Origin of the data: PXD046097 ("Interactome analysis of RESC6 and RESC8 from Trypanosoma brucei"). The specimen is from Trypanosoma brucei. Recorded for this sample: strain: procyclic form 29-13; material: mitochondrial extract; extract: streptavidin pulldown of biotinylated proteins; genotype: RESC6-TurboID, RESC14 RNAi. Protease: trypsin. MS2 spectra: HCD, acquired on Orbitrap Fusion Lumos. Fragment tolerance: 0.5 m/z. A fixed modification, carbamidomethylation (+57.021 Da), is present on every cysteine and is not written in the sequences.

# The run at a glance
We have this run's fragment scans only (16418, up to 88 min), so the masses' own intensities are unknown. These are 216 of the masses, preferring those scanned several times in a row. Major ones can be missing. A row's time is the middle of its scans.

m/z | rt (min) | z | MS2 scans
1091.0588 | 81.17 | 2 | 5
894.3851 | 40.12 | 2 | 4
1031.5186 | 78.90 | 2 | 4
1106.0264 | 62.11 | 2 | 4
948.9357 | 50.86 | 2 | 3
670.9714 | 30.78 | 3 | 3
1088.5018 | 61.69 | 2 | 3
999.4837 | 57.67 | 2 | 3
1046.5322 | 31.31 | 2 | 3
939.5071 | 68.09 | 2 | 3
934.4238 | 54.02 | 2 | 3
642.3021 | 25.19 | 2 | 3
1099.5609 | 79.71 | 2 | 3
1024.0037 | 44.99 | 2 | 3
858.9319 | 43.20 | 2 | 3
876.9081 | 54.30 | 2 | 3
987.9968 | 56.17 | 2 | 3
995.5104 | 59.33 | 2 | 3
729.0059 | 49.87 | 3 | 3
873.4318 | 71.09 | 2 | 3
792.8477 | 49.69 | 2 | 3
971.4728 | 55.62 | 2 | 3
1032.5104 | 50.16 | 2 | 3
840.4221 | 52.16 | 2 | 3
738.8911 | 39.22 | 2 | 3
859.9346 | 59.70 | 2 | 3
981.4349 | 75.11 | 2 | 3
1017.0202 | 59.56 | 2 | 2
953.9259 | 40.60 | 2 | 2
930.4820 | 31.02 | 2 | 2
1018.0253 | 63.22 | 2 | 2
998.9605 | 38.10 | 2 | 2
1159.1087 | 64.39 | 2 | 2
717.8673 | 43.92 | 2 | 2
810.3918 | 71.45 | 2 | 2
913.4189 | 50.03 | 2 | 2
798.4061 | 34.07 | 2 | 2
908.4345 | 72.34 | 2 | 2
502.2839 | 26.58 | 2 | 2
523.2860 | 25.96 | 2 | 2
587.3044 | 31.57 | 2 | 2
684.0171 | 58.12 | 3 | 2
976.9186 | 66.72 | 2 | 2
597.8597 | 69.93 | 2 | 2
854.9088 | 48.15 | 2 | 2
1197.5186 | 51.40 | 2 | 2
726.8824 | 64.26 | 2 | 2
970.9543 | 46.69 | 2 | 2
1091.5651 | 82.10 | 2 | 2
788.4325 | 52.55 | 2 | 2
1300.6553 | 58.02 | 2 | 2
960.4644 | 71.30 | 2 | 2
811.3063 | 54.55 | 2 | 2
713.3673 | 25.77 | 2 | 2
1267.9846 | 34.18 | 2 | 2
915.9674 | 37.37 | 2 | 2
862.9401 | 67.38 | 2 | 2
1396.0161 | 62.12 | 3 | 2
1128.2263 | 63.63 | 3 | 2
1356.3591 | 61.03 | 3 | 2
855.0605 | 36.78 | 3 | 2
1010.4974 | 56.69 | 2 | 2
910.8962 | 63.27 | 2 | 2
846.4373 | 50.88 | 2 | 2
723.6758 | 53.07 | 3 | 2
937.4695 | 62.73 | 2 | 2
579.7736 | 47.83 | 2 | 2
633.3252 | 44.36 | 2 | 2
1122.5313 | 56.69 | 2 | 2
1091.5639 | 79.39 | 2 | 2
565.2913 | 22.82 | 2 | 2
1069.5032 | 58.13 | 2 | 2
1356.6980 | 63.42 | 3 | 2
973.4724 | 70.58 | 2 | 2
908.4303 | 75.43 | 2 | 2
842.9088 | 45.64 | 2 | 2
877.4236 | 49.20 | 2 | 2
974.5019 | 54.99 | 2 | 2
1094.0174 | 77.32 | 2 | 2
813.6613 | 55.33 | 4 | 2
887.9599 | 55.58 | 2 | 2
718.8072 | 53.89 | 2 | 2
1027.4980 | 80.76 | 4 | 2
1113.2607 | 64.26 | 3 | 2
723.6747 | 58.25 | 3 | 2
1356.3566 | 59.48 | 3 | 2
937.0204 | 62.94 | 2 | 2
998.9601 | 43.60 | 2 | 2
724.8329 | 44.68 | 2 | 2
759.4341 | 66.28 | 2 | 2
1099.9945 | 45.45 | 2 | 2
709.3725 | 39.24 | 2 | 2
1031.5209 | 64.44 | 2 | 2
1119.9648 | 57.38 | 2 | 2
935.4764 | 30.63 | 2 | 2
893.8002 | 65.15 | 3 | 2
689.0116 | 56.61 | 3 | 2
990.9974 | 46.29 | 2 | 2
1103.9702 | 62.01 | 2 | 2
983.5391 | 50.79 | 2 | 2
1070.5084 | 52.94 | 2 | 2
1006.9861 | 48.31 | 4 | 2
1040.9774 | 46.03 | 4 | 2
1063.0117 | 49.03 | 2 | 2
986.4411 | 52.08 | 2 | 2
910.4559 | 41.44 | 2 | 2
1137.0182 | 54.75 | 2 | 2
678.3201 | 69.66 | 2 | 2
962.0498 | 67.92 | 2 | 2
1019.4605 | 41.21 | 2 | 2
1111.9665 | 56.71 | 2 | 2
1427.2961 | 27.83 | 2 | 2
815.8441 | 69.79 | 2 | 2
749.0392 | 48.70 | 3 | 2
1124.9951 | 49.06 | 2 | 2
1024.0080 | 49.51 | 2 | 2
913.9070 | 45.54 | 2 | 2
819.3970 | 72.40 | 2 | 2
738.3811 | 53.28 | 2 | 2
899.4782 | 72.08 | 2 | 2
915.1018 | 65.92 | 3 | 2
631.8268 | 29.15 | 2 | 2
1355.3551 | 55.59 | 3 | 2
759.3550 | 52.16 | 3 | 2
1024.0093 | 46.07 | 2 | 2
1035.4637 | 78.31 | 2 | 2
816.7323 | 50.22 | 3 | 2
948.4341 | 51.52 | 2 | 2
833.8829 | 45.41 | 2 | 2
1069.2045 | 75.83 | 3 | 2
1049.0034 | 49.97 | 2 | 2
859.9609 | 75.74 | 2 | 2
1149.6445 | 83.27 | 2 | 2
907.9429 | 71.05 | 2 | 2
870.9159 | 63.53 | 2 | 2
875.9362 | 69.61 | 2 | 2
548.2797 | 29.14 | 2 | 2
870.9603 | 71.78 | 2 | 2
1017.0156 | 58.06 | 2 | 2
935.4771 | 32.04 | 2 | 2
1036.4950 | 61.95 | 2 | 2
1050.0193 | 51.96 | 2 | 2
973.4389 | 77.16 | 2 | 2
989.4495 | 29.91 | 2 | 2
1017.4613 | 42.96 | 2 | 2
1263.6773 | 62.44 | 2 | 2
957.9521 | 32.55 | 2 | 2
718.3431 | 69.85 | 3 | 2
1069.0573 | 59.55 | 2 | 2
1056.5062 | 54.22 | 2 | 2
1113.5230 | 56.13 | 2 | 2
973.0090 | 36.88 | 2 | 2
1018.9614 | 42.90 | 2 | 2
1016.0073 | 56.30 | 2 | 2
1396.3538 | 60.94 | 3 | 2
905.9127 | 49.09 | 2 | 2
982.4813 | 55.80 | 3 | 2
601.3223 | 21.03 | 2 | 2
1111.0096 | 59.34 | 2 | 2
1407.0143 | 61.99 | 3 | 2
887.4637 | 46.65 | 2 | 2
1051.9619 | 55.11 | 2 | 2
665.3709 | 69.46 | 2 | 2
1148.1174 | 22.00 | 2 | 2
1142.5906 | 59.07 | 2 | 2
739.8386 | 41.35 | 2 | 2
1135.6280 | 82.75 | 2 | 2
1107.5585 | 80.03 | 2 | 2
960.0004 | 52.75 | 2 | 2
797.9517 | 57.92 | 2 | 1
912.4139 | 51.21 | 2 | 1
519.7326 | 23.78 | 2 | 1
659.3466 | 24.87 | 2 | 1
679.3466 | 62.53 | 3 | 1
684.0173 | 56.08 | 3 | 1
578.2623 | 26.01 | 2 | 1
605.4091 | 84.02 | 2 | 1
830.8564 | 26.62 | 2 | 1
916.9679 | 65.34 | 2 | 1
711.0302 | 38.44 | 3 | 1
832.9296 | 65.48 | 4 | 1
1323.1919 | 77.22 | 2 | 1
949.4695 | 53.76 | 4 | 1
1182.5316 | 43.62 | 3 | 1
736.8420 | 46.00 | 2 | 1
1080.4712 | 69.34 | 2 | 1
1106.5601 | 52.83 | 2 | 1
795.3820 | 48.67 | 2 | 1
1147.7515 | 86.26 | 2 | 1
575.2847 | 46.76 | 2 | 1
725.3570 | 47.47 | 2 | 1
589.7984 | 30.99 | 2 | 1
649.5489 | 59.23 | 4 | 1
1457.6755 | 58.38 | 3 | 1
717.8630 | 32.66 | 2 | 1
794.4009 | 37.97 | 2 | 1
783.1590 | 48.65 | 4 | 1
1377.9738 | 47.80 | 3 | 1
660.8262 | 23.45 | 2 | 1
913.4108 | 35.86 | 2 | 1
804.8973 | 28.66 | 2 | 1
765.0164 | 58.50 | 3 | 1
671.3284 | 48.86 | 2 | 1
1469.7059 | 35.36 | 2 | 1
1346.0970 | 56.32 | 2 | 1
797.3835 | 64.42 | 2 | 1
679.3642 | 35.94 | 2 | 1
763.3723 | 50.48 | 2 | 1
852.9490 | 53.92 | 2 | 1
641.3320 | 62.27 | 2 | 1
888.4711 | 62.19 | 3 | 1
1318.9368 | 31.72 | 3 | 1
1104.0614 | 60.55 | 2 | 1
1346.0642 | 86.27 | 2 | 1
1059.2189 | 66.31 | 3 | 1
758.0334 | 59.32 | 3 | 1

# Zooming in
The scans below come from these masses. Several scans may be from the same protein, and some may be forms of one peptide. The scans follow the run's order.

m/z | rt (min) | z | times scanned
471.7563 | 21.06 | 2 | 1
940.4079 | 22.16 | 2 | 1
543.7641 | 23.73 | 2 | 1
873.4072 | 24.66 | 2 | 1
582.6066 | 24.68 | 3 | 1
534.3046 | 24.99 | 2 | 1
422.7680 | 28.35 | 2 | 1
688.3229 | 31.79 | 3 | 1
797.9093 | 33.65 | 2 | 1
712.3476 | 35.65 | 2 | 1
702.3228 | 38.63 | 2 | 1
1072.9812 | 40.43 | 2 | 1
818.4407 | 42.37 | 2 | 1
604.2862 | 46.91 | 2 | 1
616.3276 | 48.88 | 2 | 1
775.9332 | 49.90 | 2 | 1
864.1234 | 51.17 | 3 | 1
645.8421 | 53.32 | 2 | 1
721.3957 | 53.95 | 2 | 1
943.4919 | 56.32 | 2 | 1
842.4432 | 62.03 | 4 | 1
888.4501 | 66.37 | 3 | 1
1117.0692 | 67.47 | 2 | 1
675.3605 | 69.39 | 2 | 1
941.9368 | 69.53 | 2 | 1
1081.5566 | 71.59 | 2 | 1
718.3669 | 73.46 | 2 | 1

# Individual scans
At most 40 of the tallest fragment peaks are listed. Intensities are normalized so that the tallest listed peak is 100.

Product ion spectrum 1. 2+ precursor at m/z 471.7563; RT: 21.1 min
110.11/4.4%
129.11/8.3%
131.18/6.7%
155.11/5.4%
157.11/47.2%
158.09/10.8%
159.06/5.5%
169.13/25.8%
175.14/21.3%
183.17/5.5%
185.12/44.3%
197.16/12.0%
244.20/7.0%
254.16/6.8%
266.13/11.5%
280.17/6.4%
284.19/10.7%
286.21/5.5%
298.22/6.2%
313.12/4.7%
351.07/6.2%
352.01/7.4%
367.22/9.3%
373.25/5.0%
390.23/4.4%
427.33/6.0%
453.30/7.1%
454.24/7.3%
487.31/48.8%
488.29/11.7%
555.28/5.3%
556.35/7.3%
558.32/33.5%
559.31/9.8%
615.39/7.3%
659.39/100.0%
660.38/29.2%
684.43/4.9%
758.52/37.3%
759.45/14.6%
Peak identities: 175.14 y1 +R, 390.23 y3 +SQ, 487.31 y4 +P, 244.20 y4²⁺, 558.32 y5 +A, 659.39 y6 +T, 758.52 y7 +V, 185.12 b2 +SP, 284.19 b3 +V, 286.21 y2-NH3, 373.25 y3-NH3, 266.13 b3-H2O, 367.22 b4-H2O, 157.11 a2, 488.29 y4 13C, 559.31 y5 13C, 660.38 y6 13C, 759.45 y7 13C
Call: SPVTAPSQR (high)

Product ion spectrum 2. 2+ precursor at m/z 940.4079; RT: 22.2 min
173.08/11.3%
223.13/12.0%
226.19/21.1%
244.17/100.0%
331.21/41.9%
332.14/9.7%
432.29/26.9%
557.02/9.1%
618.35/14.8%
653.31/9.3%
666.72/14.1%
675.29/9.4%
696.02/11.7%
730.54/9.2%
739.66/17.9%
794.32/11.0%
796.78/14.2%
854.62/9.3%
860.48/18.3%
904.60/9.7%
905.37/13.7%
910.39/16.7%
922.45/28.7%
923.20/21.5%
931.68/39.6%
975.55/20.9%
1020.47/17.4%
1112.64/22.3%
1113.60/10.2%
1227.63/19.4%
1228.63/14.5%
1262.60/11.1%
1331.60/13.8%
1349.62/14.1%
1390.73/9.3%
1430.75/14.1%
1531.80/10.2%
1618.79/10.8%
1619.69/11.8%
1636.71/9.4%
Peak identities: 244.17 y2 +PK, 331.21 y3 +S, 432.29 y4 +T, 618.35 y6 +SV, 860.48 y8 +NQ, 975.55 y9 +D, 1112.64 y10 +H, 557.02 y10²⁺, 1227.63 y11 +D, 1390.73 y12 +Y, 696.02 y12²⁺, 739.66 y13²⁺ +S, 854.62 y15²⁺ +DD, 173.08 b2 +AT, 653.31 b6, 905.37 b8 +DH, 1020.47 b9 +D, 1262.60 b11 +NQ, 1349.62 b12 +S, 675.29 b12²⁺, 1636.71 b15 +VTS, 226.19 y2-H2O, 730.54 y13-H2O²⁺, 1331.60 b12-H2O, 1619.69 b15-NH3, 931.68 precursor-H2O²⁺, 1113.60 y10 13C, 1228.63 y11 13C
Call: ATDDSYDHDNQSVTSPK (high)

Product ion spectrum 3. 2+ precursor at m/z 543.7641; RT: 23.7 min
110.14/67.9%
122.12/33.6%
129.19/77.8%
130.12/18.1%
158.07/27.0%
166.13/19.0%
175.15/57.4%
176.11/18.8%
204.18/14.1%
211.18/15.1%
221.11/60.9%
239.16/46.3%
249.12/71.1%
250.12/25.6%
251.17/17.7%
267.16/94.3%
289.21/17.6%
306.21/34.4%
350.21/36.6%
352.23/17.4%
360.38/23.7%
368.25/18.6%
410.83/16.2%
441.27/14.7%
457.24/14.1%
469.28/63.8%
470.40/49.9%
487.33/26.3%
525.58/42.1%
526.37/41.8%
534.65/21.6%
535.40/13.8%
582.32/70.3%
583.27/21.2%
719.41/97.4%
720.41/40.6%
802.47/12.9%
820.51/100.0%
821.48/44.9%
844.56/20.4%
Peak identities: 175.15 y1 +R, 306.21 y2 +M, 469.28 y3 +Y, 582.32 y4 +L, 719.41 y5 +H, 360.38 y5²⁺, 820.51 y6 +T, 410.83 y6²⁺, 267.16 b2 +EH, 368.25 b3 +T, 158.07 y1-NH3, 289.21 y2-NH3, 802.47 y6-H2O, 249.12 b2-H2O, 350.21 b3-H2O, 487.33 b4-H2O, 239.16 a2, 534.65 precursor-H2O²⁺, 110.14 imm. H, 583.27 y4 13C, 720.41 y5 13C, 821.48 y6 13C
Call: EHTHLYMR (high)

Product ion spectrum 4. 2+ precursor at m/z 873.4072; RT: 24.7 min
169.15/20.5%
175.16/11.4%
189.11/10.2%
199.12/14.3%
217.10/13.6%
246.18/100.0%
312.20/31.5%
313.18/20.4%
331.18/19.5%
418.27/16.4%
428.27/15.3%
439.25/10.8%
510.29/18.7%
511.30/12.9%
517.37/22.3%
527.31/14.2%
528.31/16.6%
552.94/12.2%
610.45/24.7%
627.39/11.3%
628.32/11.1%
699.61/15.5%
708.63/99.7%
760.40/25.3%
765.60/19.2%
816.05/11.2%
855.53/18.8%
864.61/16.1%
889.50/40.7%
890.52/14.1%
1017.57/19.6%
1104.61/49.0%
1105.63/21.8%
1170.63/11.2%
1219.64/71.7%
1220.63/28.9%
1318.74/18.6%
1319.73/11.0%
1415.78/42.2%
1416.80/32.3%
Peak identities: 175.16 y1 +R, 246.18 y2 +A, 418.27 y4 +GD, 517.37 y5 +V, 760.40 y7 +NE, 889.50 y8 +E, 1017.57 y9 +K, 1104.61 y10 +S, 552.94 y10²⁺, 1219.64 y11 +D, 610.45 y11²⁺, 1318.74 y12 +V, 1415.78 y13 +P, 708.63 y13²⁺, 765.60 y14²⁺ +N, 816.05 y15²⁺ +T, 217.10 b2 +DT, 331.18 b3 +N, 428.27 b4 +P, 527.31 b5 +V, 699.61 y13-H2O²⁺, 199.12 b2-H2O, 510.29 b5-NH3, 189.11 a2, 864.61 precursor-H2O²⁺, 890.52 y8 13C, 1105.63 y10 13C, 1220.63 y11 13C, 1319.73 y12 13C, 1416.80 y13 13C
Call: DTNPVDSKENEVGDAR (high)

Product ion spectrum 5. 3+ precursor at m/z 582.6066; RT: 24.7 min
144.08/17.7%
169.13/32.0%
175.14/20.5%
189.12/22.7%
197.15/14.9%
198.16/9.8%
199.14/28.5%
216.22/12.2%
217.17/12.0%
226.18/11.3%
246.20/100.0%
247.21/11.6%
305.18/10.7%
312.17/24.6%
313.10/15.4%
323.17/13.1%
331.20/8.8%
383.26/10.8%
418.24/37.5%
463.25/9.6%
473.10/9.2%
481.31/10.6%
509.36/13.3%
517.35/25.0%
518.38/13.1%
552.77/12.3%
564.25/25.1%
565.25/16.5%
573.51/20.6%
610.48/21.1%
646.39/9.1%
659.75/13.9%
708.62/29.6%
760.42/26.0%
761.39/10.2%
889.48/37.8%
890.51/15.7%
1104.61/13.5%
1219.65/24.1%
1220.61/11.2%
The same neutral mass as scan 4, in a different charge state and at about the same time. The peaks in common include scan 4's y5, y7, y8, y10, y10²⁺, y11, y11²⁺ and y13²⁺.
Peak identities: 175.14 y1 +R, 246.20 y2 +A, 418.24 y4 +GD, 517.35 y5 +V, 646.39 y6 +E, 760.42 y7 +N, 889.48 y8 +E, 1104.61 y10 +SK, 552.77 y10²⁺, 1219.65 y11 +D, 610.48 y11²⁺, 659.75 y12²⁺ +V, 708.62 y13²⁺ +P, 331.20 b3 +DTN, 199.14 b2-H2O, 189.12 a2, 509.36 y9²⁺ or b5-H2O, 761.39 y7 13C, 890.51 y8 13C, 1220.61 y11 13C
Call: DTNPVDSKENEVGDAR (high)

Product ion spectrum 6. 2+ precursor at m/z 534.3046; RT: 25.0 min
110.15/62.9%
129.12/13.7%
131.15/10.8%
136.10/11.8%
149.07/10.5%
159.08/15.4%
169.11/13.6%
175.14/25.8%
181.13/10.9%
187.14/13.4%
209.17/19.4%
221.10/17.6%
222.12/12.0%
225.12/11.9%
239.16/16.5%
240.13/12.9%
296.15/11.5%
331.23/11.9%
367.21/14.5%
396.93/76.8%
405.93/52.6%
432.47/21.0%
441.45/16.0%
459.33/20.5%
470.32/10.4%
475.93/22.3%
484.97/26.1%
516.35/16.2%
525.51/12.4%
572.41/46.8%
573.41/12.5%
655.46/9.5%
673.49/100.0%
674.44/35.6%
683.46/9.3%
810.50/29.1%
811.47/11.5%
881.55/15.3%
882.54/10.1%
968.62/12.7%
Peak identities: 175.14 y1 +R, 331.23 y3 +GV, 459.33 y4 +Q, 572.41 y5 +L, 673.49 y6 +T, 810.50 y7 +H, 405.93 y7²⁺, 881.55 y8 +A, 968.62 y9 +S, 484.97 y9²⁺, 187.14 b2 +VS, 655.46 y6-H2O, 396.93 y7-H2O²⁺, 432.47 y8-H2O²⁺, 169.11 b2-H2O, 159.08 a2, 367.21 a4, 525.51 precursor-H2O²⁺, 110.15 imm. H, 573.41 y5 13C, 674.44 y6 13C, 811.47 y7 13C, 882.54 y8 13C
Call: VSAHTLQGVR (high)

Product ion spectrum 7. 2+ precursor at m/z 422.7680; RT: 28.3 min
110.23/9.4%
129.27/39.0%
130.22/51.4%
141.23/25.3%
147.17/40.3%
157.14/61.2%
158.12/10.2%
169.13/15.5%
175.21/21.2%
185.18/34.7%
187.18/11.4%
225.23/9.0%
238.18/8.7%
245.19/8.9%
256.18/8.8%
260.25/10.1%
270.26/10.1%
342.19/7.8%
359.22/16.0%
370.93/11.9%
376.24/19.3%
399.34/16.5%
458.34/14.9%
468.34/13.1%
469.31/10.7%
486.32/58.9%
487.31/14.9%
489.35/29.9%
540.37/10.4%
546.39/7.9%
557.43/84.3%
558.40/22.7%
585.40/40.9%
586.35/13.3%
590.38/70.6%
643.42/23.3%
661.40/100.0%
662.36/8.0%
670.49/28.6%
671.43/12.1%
Peak identities: 147.17 y1 +K, 260.25 y2 +L, 359.22 y3 +V, 270.26 b2 +RL, 399.34 b3 +E, 486.32 b4 +S, 585.40 b5 +V, 342.19 y3-NH3, 468.34 b4-H2O, 458.34 a4, 129.27 a1 or y1-H2O, 670.49 y6-H2O or a6, 487.31 b4 13C, 586.35 b5 13C
Call: RLESVLK (medium)

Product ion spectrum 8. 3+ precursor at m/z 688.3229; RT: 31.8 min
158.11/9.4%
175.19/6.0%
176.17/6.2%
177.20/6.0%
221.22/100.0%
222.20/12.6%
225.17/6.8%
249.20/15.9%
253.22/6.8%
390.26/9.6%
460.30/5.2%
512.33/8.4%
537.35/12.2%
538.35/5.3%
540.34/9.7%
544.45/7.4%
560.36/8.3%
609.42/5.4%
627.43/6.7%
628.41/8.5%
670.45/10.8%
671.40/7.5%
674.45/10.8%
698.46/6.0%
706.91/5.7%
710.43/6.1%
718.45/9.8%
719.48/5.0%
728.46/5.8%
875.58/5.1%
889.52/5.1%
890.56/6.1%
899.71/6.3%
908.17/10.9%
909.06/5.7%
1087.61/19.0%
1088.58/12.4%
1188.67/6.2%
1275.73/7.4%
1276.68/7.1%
Peak identities: 390.26 y3 +NEK, 537.35 y4 +F, 674.45 y5 +H, 889.52 y7 +NT, 1087.61 y9 +PT, 544.45 y9²⁺, 1188.67 y10 +T, 1275.73 y11 +S, 706.91 y12²⁺ +H, 908.17 y16²⁺, 249.20 b2 +TF, 875.58 b8, 221.22 a2, 538.35 y4 13C, 1088.58 y9 13C, 1276.68 y11 13C
Call: TFSSLDHSTPTNTHFNEK (high)

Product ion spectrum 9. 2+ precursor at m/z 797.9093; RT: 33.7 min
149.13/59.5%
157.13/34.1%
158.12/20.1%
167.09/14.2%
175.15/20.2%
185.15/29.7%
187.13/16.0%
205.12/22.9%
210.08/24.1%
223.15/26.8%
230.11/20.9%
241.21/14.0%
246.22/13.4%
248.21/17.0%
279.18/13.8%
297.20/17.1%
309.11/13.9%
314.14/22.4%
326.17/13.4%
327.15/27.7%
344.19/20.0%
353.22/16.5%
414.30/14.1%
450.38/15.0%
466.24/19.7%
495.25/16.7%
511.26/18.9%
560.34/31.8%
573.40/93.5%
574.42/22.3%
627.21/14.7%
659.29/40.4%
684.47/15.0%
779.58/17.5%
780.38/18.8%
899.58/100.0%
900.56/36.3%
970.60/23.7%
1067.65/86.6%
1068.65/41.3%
Peak identities: 248.21 y2 +TK, 573.40 y5 +PDL, 899.58 y8 +PTQ, 450.38 y8²⁺, 970.60 y9 +A, 1067.65 y10 +P, 185.15 b2 +AL, 414.30 b4 +ND, 344.19 y3-NH3, 684.47 y6-NH3, 167.09 b2-H2O, 511.26 b5-NH3, 157.13 a2, 574.42 y5 13C, 900.56 y8 13C, 1068.65 y10 13C
Call: ALNDNPAPTQPDLTK (high)

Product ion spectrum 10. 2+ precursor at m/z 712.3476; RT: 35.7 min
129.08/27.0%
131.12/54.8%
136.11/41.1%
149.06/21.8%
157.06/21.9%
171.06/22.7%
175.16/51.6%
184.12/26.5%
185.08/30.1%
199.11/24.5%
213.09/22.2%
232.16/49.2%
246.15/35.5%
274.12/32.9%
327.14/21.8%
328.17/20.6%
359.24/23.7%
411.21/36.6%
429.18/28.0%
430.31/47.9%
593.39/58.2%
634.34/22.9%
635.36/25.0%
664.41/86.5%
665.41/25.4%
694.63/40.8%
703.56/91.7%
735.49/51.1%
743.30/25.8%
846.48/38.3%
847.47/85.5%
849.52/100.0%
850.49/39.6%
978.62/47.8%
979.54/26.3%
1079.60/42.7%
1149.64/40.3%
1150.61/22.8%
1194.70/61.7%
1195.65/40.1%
Peak identities: 175.16 y1 +R, 246.15 y2 +A, 359.24 y3 +L, 430.31 y4 +A, 593.39 y5 +Y, 664.41 y6 +A, 735.49 y7 +A, 849.52 y8 +N, 978.62 y9 +E, 1079.60 y10 +T, 1194.70 y11 +D, 157.06 y1-H2O, 213.09 b2-NH3, 327.14 b3-H2O, 429.18 b4-NH3, 743.30 b7-NH3, 703.56 precursor-H2O²⁺, 136.11 imm. Y, 665.41 y6 13C, 850.49 y8 13C, 979.54 y9 13C, 1195.65 y11 13C
Call: QTDTENAAYALAR (high)

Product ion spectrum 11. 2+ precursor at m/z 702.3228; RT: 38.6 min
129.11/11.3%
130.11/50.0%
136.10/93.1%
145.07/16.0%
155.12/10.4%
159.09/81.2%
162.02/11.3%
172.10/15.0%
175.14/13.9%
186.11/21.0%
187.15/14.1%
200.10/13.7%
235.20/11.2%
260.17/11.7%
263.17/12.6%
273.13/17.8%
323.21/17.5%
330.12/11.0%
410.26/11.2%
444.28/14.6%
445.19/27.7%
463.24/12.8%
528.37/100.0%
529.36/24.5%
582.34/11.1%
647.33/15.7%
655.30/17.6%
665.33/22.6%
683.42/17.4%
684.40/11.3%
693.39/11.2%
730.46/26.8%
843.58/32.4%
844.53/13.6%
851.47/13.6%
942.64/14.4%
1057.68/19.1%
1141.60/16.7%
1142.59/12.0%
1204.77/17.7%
Peak identities: nothing assigned
Call: no confident match

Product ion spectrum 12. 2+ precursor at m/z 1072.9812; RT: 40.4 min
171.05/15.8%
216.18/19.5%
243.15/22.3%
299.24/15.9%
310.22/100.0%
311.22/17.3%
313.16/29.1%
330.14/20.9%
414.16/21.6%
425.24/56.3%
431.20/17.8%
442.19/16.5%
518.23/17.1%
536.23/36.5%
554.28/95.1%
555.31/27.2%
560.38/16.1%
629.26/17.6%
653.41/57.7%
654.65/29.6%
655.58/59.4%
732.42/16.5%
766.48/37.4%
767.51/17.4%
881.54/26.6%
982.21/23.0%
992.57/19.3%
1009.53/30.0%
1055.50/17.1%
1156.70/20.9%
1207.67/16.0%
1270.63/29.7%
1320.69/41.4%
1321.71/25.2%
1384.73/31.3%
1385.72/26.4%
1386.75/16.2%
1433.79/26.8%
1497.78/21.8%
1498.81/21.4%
Peak identities: nothing assigned
Call: no confident match

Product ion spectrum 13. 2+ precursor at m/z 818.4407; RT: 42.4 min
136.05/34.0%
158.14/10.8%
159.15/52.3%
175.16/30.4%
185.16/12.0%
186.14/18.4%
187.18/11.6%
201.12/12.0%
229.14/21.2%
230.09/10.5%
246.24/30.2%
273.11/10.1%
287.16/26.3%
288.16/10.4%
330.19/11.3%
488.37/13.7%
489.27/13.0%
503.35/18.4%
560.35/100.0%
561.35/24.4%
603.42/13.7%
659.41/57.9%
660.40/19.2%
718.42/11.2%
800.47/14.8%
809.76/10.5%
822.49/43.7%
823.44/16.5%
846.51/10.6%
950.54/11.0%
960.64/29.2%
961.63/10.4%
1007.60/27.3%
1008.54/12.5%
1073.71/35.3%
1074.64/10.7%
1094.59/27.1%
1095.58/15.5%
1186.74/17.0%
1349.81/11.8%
Peak identities: 175.16 y1 +R, 488.37 y4 +VLT, 603.42 y5 +D, 718.42 y6 +D, 846.51 y7 +K, 960.64 y8 +N, 1073.71 y9 +L, 1186.74 y10 +L, 1349.81 y11 +Y, 159.15 b2 +TG, 287.16 b3 +Q, 158.14 y1-NH3, 659.41 b6-NH3, 809.76 precursor-H2O²⁺, 136.05 imm. Y, 660.40 b6-NH3 13C, 961.63 y8 13C, 1074.64 y9 13C
Call: TGQYLLNKDDVLTR (high)

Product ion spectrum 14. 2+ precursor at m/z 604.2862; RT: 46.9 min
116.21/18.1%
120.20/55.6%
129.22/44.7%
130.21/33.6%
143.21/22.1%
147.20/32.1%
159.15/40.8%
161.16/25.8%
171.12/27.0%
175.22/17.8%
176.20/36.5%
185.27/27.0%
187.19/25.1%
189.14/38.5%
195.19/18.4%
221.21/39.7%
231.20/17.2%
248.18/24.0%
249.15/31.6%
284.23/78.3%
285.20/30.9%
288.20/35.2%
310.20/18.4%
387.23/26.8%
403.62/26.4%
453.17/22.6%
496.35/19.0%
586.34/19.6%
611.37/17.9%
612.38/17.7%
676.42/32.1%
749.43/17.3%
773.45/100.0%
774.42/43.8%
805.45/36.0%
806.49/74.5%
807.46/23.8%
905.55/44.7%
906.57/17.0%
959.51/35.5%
Peak identities: 175.22 y1 +R, 676.42 y5, 773.45 y6 +P, 387.23 y6²⁺, 959.51 y8 +GE, 249.15 b2 +FT, 231.20 b2-H2O, 611.37 b6-H2O, 221.21 a2, 288.20 b3-H2O or y2-H2O, 159.15 imm. W, 774.42 y6 13C
Call: FTGEPPSWMR (fairly high)

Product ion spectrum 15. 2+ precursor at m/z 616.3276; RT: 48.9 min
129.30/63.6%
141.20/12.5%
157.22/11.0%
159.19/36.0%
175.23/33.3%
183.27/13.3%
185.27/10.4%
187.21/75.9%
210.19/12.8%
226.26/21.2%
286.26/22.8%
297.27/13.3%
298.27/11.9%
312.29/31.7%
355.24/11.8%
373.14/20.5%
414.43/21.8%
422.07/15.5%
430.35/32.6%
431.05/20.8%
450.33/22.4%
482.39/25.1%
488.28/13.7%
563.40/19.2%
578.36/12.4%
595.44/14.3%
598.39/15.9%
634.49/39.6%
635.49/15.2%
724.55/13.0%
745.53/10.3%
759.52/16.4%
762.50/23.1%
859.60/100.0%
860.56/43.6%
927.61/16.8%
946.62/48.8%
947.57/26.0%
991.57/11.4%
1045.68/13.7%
Peak identities: 175.23 y1 +R, 450.33 y3 +FQ, 563.40 y4 +L, 634.49 y5 +A, 762.50 y6 +Q, 859.60 y7 +P, 430.35 y7²⁺, 946.62 y8 +S, 1045.68 y9 +V, 187.21 b2 +GE, 286.26 b3 +V, 373.14 b4 +S, 598.39 b6 +PQ, 157.22 y1-H2O, 745.53 y6-NH3, 355.24 b4-H2O, 159.19 a2, 635.49 y5 13C, 860.56 y7 13C, 947.57 y8 13C
Call: GEVSPQALFQR (high)

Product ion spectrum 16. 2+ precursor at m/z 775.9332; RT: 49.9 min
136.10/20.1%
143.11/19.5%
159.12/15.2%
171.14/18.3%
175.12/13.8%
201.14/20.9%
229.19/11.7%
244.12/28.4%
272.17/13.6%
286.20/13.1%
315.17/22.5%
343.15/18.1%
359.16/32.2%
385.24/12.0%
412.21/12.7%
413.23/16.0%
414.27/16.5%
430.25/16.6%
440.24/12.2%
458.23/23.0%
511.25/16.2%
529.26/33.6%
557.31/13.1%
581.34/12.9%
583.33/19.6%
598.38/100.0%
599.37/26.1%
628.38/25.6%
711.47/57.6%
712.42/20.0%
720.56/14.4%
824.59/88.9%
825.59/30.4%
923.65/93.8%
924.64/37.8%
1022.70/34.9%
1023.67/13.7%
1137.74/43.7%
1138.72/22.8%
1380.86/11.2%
Peak identities: 175.12 y1 +R, 272.17 y2 +P, 430.25 y4 +GT, 598.38 y6 +PA, 711.47 y7 +I, 824.59 y8 +I, 923.65 y9 +V, 1022.70 y10 +V, 1137.74 y11 +D, 1380.86 y14 +DGA, 171.14 b2 +AV, 286.20 b3 +D, 343.15 b4 +G, 414.27 b5 +A, 529.26 b6 +D, 628.38 b7 +V, 412.21 y4-H2O, 413.23 y4-NH3, 581.34 y6-NH3, 511.25 b6-H2O, 143.11 a2, 315.17 a4, 599.37 y6 13C, 712.42 y7 13C, 825.59 y8 13C, 924.64 y9 13C, 1023.67 y10 13C, 1138.72 y11 13C
Call: AVDGADVVIIPAGTPR (high)

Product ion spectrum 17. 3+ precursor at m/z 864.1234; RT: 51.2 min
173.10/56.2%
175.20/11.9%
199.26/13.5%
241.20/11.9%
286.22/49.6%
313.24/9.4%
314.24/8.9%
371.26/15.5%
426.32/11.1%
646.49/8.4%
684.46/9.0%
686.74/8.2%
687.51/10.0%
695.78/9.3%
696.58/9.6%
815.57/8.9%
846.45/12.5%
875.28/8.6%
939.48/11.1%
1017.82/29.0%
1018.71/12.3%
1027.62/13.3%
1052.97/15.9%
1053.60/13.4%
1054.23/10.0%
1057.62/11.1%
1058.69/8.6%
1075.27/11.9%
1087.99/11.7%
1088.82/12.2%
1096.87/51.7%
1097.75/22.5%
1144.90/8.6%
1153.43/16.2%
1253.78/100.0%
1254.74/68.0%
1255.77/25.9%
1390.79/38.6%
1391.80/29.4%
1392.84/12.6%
Peak identities: 175.20 y1 +R, 371.26 y3 +PV, 684.46 y6 +NAQ, 815.57 y7 +M, 1057.62 y9 +EL, 1253.78 y11 +PV, 1390.79 y12 +H, 695.78 y12²⁺, 875.28 y16²⁺, 1017.82 y19²⁺ +GNN, 1052.97 y20²⁺ +A, 1096.87 y21²⁺ +S, 1153.43 y22²⁺ +L, 173.10 b2 +TA, 286.22 b3 +L, 1058.69 y9 13C, 1254.74 y11 13C, 1391.80 y12 13C
Call: TALLSAGNNSGTIHPVELMNAQPVR (high)

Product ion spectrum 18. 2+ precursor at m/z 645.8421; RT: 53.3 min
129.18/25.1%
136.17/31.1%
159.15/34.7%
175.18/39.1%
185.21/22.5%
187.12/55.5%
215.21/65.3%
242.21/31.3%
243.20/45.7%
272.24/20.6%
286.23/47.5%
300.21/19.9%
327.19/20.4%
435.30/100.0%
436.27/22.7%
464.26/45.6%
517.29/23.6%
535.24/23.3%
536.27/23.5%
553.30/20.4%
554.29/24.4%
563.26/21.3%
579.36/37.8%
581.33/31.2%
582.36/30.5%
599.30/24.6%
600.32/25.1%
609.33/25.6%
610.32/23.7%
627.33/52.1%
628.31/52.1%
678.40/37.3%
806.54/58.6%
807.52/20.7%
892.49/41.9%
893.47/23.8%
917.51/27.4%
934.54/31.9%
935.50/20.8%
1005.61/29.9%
Peak identities: 175.18 y1 +R, 435.30 y3 +PY, 892.49 y8, 1005.61 y9 +L, 187.12 b2 +DA, 286.23 b3 +V, 628.31 b7, 159.15 a2, 136.17 imm. Y, 436.27 y3 13C, 893.47 y8 13C
Call: DAVLSAALDPYR (high)

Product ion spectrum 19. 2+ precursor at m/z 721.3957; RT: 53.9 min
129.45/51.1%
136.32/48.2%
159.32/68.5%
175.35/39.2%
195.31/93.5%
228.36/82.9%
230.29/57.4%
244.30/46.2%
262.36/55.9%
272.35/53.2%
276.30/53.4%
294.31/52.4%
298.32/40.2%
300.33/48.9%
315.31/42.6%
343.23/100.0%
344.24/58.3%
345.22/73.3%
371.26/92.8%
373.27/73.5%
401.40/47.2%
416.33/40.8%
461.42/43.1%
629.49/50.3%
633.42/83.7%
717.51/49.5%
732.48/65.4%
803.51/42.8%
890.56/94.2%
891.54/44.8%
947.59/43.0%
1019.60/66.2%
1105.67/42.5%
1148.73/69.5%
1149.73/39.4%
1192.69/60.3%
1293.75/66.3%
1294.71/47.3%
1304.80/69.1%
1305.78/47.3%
Peak identities: 401.40 y3 +LLR, 629.49 y5 +LD, 1148.73 y9, 1304.80 y11 +GV, 195.31 b2 +HG, 294.31 b3 +V, 276.30 b3-H2O, 136.32 imm. Y, 1149.73 y9 13C, 1305.78 y11 13C
Call: HGVYIQDLDLLR (high)

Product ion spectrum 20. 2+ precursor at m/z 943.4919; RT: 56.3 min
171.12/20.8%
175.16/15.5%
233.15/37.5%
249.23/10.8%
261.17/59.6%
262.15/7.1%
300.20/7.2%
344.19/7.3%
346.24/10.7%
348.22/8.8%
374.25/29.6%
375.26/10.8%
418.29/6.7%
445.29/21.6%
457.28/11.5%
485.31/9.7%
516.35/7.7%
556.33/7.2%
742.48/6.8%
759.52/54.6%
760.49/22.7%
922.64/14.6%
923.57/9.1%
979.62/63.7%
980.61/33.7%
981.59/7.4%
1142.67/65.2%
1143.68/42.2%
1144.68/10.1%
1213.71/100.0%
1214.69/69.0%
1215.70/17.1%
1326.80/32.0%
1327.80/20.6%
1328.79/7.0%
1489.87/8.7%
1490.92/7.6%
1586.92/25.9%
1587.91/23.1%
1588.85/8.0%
Peak identities: 175.16 y1 +R, 759.52 y7, 922.64 y8 +Y, 979.62 y9 +G, 1142.67 y10 +Y, 1213.71 y11 +A, 1326.80 y12 +I, 1489.87 y13 +Y, 1586.92 y14 +P, 171.12 b2 +AV, 300.20 b3 +E, 445.29 y4-NH3, 742.48 y7-NH3, 760.49 y7 13C, 923.57 y8 13C, 980.61 y9 13C, 1143.68 y10 13C, 1214.69 y11 13C, 1327.80 y12 13C, 1490.92 y13 13C, 1587.91 y14 13C
Call: AVEPYIAYGYPSLSTVR (high)

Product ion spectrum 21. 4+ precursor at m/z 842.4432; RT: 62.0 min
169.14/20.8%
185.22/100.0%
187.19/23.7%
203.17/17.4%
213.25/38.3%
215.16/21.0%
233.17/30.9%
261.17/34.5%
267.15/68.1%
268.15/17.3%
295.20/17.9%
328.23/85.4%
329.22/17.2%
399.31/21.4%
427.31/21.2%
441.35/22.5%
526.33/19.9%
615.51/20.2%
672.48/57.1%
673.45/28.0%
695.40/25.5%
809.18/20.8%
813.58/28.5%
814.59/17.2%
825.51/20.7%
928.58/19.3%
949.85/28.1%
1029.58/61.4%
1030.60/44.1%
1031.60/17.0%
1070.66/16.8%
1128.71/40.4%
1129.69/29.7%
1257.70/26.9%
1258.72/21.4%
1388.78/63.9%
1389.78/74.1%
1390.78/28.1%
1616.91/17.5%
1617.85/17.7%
Peak identities: 615.51 y6, 672.48 y7 +G, 1070.66 y11, 1616.91 y16, 809.18 y16²⁺, 949.85 y19²⁺ +PAI, 213.25 b2 +LV, 328.23 b3 +D, 427.31 b4 +V, 928.58 b8, 825.51 y9-NH3, 185.22 a2, 399.31 a4, 673.45 y7 13C, 1617.85 y16 13C
Call: LVDVLLFQHFGAEPAITDTNDNNGIGPAATKK (fairly high)

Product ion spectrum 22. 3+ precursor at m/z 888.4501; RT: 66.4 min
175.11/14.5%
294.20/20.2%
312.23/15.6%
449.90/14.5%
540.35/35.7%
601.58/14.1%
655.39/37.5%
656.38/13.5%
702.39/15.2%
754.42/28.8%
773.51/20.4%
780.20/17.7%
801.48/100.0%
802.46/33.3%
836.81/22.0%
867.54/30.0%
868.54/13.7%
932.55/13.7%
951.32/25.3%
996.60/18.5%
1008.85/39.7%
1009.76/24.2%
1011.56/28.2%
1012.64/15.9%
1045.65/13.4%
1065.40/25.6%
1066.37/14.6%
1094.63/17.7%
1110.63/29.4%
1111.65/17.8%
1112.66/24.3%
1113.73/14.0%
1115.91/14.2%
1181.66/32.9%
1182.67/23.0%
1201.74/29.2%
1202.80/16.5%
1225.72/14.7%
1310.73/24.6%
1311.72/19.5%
Peak identities: 175.11 y1 +R, 540.35 y4 +TYT, 655.39 y5 +D, 754.42 y6 +V, 867.54 y7 +L, 996.60 y8 +E, 1110.63 y9 +N, 1181.66 y10 +A, 1310.73 y11 +E, 702.39 b6, 801.48 b7 +V, 449.90 b8²⁺ +P, 1011.56 b9 +I, 1112.66 b10 +T, 1225.72 b11 +L, 1094.63 b10-H2O, 773.51 y20³⁺ or a7, 656.38 y5 13C, 802.46 b7 13C, 868.54 y7 13C, 1012.64 b9 13C, 1111.65 y9 13C, 1113.73 b10 13C, 1182.67 y10 13C, 1311.72 y11 13C
Call: ESEREAVPITLQEANELVDTYTR (high)

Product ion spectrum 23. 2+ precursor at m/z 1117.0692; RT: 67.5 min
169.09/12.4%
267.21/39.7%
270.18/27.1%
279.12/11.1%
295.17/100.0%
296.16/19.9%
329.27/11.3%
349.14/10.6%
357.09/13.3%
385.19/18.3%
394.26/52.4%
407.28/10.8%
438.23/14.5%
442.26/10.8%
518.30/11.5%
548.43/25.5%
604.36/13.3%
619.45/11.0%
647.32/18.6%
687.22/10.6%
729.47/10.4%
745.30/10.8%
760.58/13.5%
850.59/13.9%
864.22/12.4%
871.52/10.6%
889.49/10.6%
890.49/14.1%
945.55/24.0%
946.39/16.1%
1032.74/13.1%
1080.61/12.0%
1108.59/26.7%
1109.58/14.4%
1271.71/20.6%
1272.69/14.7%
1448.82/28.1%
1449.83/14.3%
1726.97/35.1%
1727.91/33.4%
Peak identities: 548.43 y5, 647.32 y6 +V, 760.58 y7 +I, 945.55 y9 +GQ, 1108.59 y10 +Y, 1271.71 y11 +Y, 729.47 y13²⁺ +SV, 1726.97 y16 +PGD, 864.22 y16²⁺, 295.17 b2 +FF, 394.26 b3 +V, 604.36 b5 +LP, 871.52 y8-NH3, 267.21 a2, 946.39 y9 13C, 1109.58 y10 13C, 1272.69 y11 13C, 1727.91 y16 13C
Call: FFVLPGDSVYYGQIVGENTK (high)

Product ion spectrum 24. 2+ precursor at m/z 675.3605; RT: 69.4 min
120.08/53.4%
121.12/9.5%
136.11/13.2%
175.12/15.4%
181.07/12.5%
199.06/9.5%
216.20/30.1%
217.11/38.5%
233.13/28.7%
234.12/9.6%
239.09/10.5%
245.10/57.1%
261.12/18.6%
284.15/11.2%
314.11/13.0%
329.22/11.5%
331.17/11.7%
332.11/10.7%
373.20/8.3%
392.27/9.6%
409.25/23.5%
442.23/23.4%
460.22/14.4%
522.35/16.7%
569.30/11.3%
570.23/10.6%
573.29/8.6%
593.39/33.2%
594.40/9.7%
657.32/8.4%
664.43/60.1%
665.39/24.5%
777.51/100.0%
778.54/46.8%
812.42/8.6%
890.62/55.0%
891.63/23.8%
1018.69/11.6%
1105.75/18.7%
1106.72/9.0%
Peak identities: 175.12 y1 +R, 409.25 y3 +SF, 522.35 y4 +L, 593.39 y5 +A, 664.43 y6 +A, 777.51 y7 +L, 890.62 y8 +I, 1018.69 y9 +Q, 1105.75 y10 +S, 245.10 b2 +DE, 332.11 b3 +S, 460.22 b4 +Q, 573.29 b5 +I, 392.27 y3-NH3, 314.11 b3-H2O, 442.23 b4-H2O, 217.11 a2, 120.08 imm. F, 594.40 y5 13C, 665.39 y6 13C, 778.54 y7 13C, 891.63 y8 13C, 1106.72 y10 13C
Call: DESQILAALSFR (high)

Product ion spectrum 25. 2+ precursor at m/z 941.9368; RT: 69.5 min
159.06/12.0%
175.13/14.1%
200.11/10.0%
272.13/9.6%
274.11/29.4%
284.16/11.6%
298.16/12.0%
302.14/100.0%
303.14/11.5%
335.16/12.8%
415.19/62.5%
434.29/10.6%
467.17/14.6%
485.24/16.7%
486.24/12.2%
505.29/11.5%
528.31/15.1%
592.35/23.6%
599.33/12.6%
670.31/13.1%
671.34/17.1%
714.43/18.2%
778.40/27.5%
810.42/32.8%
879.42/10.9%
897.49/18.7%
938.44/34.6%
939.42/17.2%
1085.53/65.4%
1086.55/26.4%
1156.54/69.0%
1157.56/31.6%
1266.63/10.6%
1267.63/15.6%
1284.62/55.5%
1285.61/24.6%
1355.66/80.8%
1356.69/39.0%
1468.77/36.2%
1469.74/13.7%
Peak identities: 175.13 y1 +R, 335.16 y2 +C, 434.29 y3 +V, 505.29 y4 +A, 592.35 y5 +S, 778.40 y7 +GE, 938.44 y8 +C, 1085.53 y9 +F, 1156.54 y10 +A, 1284.62 y11 +Q, 1355.66 y12 +A, 1468.77 y13 +L, 302.14 b2 +DW, 415.19 b3 +L, 528.31 b4 +L, 599.33 b5 +A, 1266.63 y11-H2O, 1267.63 y11-NH3, 284.16 b2-H2O, 274.11 a2, 159.06 imm. W, 939.42 y8 13C, 1086.55 y9 13C, 1157.56 y10 13C, 1285.61 y11 13C, 1356.69 y12 13C, 1469.74 y13 13C
Call: DWLLAQAFCGESAVCR (high)

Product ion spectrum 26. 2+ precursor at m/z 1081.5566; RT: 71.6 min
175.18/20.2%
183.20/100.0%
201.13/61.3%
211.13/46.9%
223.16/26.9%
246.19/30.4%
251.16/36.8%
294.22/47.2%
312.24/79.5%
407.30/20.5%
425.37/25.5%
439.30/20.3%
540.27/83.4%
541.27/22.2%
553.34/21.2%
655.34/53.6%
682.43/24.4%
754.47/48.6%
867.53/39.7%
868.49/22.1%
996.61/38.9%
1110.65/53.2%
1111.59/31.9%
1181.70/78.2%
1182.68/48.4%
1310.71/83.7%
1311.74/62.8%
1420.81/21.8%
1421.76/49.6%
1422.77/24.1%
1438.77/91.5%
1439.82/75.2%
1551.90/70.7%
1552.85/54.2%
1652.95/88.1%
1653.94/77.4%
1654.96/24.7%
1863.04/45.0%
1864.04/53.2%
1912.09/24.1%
Relative to scan 22, this peptide measures about 501.23 Da lighter. Shared peaks include that scan's y4, y5, y6, y7, y8, y9, y10 and y11. Shifted by that mass: that scan's b6 to 201.13 (b2 here).
Peak identities: 175.18 y1 +R, 439.30 y3 +YT, 540.27 y4 +T, 655.34 y5 +D, 754.47 y6 +V, 867.53 y7 +L, 996.61 y8 +E, 1110.65 y9 +N, 1181.70 y10 +A, 1310.71 y11 +E, 1438.77 y12 +Q, 1551.90 y13 +L, 1652.95 y14 +T, 1863.04 y16 +PI, 201.13 b2 +EA, 1420.81 y12-H2O, 1421.76 y12-NH3, 183.20 b2-H2O, 541.27 y4 13C, 868.49 y7 13C, 1111.59 y9 13C, 1182.68 y10 13C, 1311.74 y11 13C, 1422.77 y12-NH3 13C, 1439.82 y12 13C, 1552.85 y13 13C, 1653.94 y14 13C, 1864.04 y16 13C
Call: EAVPITLQEANELVDTYTR (high)

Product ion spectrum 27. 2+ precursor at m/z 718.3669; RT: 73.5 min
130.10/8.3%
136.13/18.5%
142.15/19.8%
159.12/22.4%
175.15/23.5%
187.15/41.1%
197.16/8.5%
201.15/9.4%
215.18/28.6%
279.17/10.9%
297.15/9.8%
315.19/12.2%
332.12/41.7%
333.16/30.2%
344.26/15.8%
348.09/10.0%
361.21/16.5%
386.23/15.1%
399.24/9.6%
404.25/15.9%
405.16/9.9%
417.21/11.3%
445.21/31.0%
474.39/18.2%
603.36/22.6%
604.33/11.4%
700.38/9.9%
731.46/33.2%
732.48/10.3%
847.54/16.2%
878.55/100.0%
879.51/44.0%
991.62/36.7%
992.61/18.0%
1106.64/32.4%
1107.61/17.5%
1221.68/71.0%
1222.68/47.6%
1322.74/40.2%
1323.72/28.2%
Peak identities: 175.15 y1 +R, 361.21 y2 +W, 474.39 y3 +L, 603.36 y4 +E, 731.46 y5 +Q, 878.55 y6 +F, 991.62 y7 +I, 1106.64 y8 +D, 1221.68 y9 +D, 1322.74 y10 +T, 215.18 b2 +IT, 445.21 b4 +DD, 344.26 y2-NH3, 197.16 b2-H2O, 187.15 a2, 417.21 a4, 159.12 imm. W, 604.33 y4 13C, 732.48 y5 13C, 879.51 y6 13C, 992.61 y7 13C, 1107.61 y8 13C, 1222.68 y9 13C, 1323.72 y10 13C
Call: ITDDIFQELWR (high)

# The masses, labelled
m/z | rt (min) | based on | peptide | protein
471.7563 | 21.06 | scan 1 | SPVTAPSQR | Tb08.26N11.110
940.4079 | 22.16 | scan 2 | ATDDSYDHDNQSVTSPK | Molybdenum cofactor biosynthesis protein, putative (Q382Y9)
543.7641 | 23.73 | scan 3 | EHTHLYMR | Tb05.28F8.230
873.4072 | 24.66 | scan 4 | DTNPVDSKENEVGDAR | Tb08.26N11.110
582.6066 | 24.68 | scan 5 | DTNPVDSKENEVGDAR | Tb08.26N11.110
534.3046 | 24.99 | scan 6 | VSAHTLQGVR | Tb06.4M18.830
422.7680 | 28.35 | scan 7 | RLESVLK (uncertain) | Tb03.26J7.370, if the peptide is right
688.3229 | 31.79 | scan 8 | TFSSLDHSTPTNTHFNEK | Tb05.28F8.230
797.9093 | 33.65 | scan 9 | ALNDNPAPTQPDLTK | G domain-containing protein (Q38DB9)
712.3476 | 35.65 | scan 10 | QTDTENAAYALAR | Probable eukaryotic initiation factor 4A (Q384E1)
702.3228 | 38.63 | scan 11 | unknown | -
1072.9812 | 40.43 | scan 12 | unknown | -
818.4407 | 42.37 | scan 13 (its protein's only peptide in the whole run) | TGQYLLNKDDVLTR | Tb03.27F10.580 (rests on one peptide)
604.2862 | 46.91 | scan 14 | FTGEPPSWMR | trCOIV
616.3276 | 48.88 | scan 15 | GEVSPQALFQR | Tb06.4M18.830
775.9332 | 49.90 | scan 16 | AVDGADVVIIPAGTPR | Malate dehydrogenase (Q38BY9)
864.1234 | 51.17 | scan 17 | TALLSAGNNSGTIHPVELMNAQPVR | Tb08.26N11.110
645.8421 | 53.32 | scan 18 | DAVLSAALDPYR | Uncharacterized protein (Q583V6)
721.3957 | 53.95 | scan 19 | HGVYIQDLDLLR | G domain-containing protein (Q38DB9)
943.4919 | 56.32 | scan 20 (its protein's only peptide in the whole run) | AVEPYIAYGYPSLSTVR | Tb07.43M14.130 (rests on one peptide)
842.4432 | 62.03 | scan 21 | LVDVLLFQHFGAEPAITDTNDNNGIGPAATKK | Tb08.26N11.110
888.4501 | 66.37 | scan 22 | ESEREAVPITLQEANELVDTYTR | Tb06.4M18.830
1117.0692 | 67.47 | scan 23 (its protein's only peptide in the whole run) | FFVLPGDSVYYGQIVGENTK | Elongation factor, putative (Q387N2) (rests on one peptide)
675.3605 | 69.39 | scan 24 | DESQILAALSFR | Tb08.26N11.110
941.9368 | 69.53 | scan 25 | DWLLAQAFCGESAVCR | Tb08.26N11.110
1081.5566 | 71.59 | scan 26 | EAVPITLQEANELVDTYTR | Tb06.4M18.830
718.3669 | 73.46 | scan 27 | ITDDIFQELWR | Tb06.4M18.830

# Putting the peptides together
- Scans 1, 4, 5, 17, 21, 24 and 25: 6 peptides of Uncharacterized protein (Tb08.26N11.110, Q582A8). These scans cover residues 23-54, 83-91, 317-332, 394-405, 525-540 and 555-579 of its 587 residues.
- Scans 3 and 8: 2 peptides of Mitochondrial processing peptidase, beta subunit, putative (Tb05.28F8.230, Q57W51). These scans cover residues 114-121 and 319-336 of its 489 residues.
- Scans 6, 15, 22, 26 and 27: 5 peptides of Uncharacterized protein (Tb06.4M18.830, Q584R8). These scans cover residues 55-77, 248-258, 399-408 and 607-617 of its 721 residues.
- Scans 9 and 19: 2 peptides of G domain-containing protein (Tb09.211.3900, Q38DB9). These scans cover residues 216-227 and 563-577 of its 634 residues.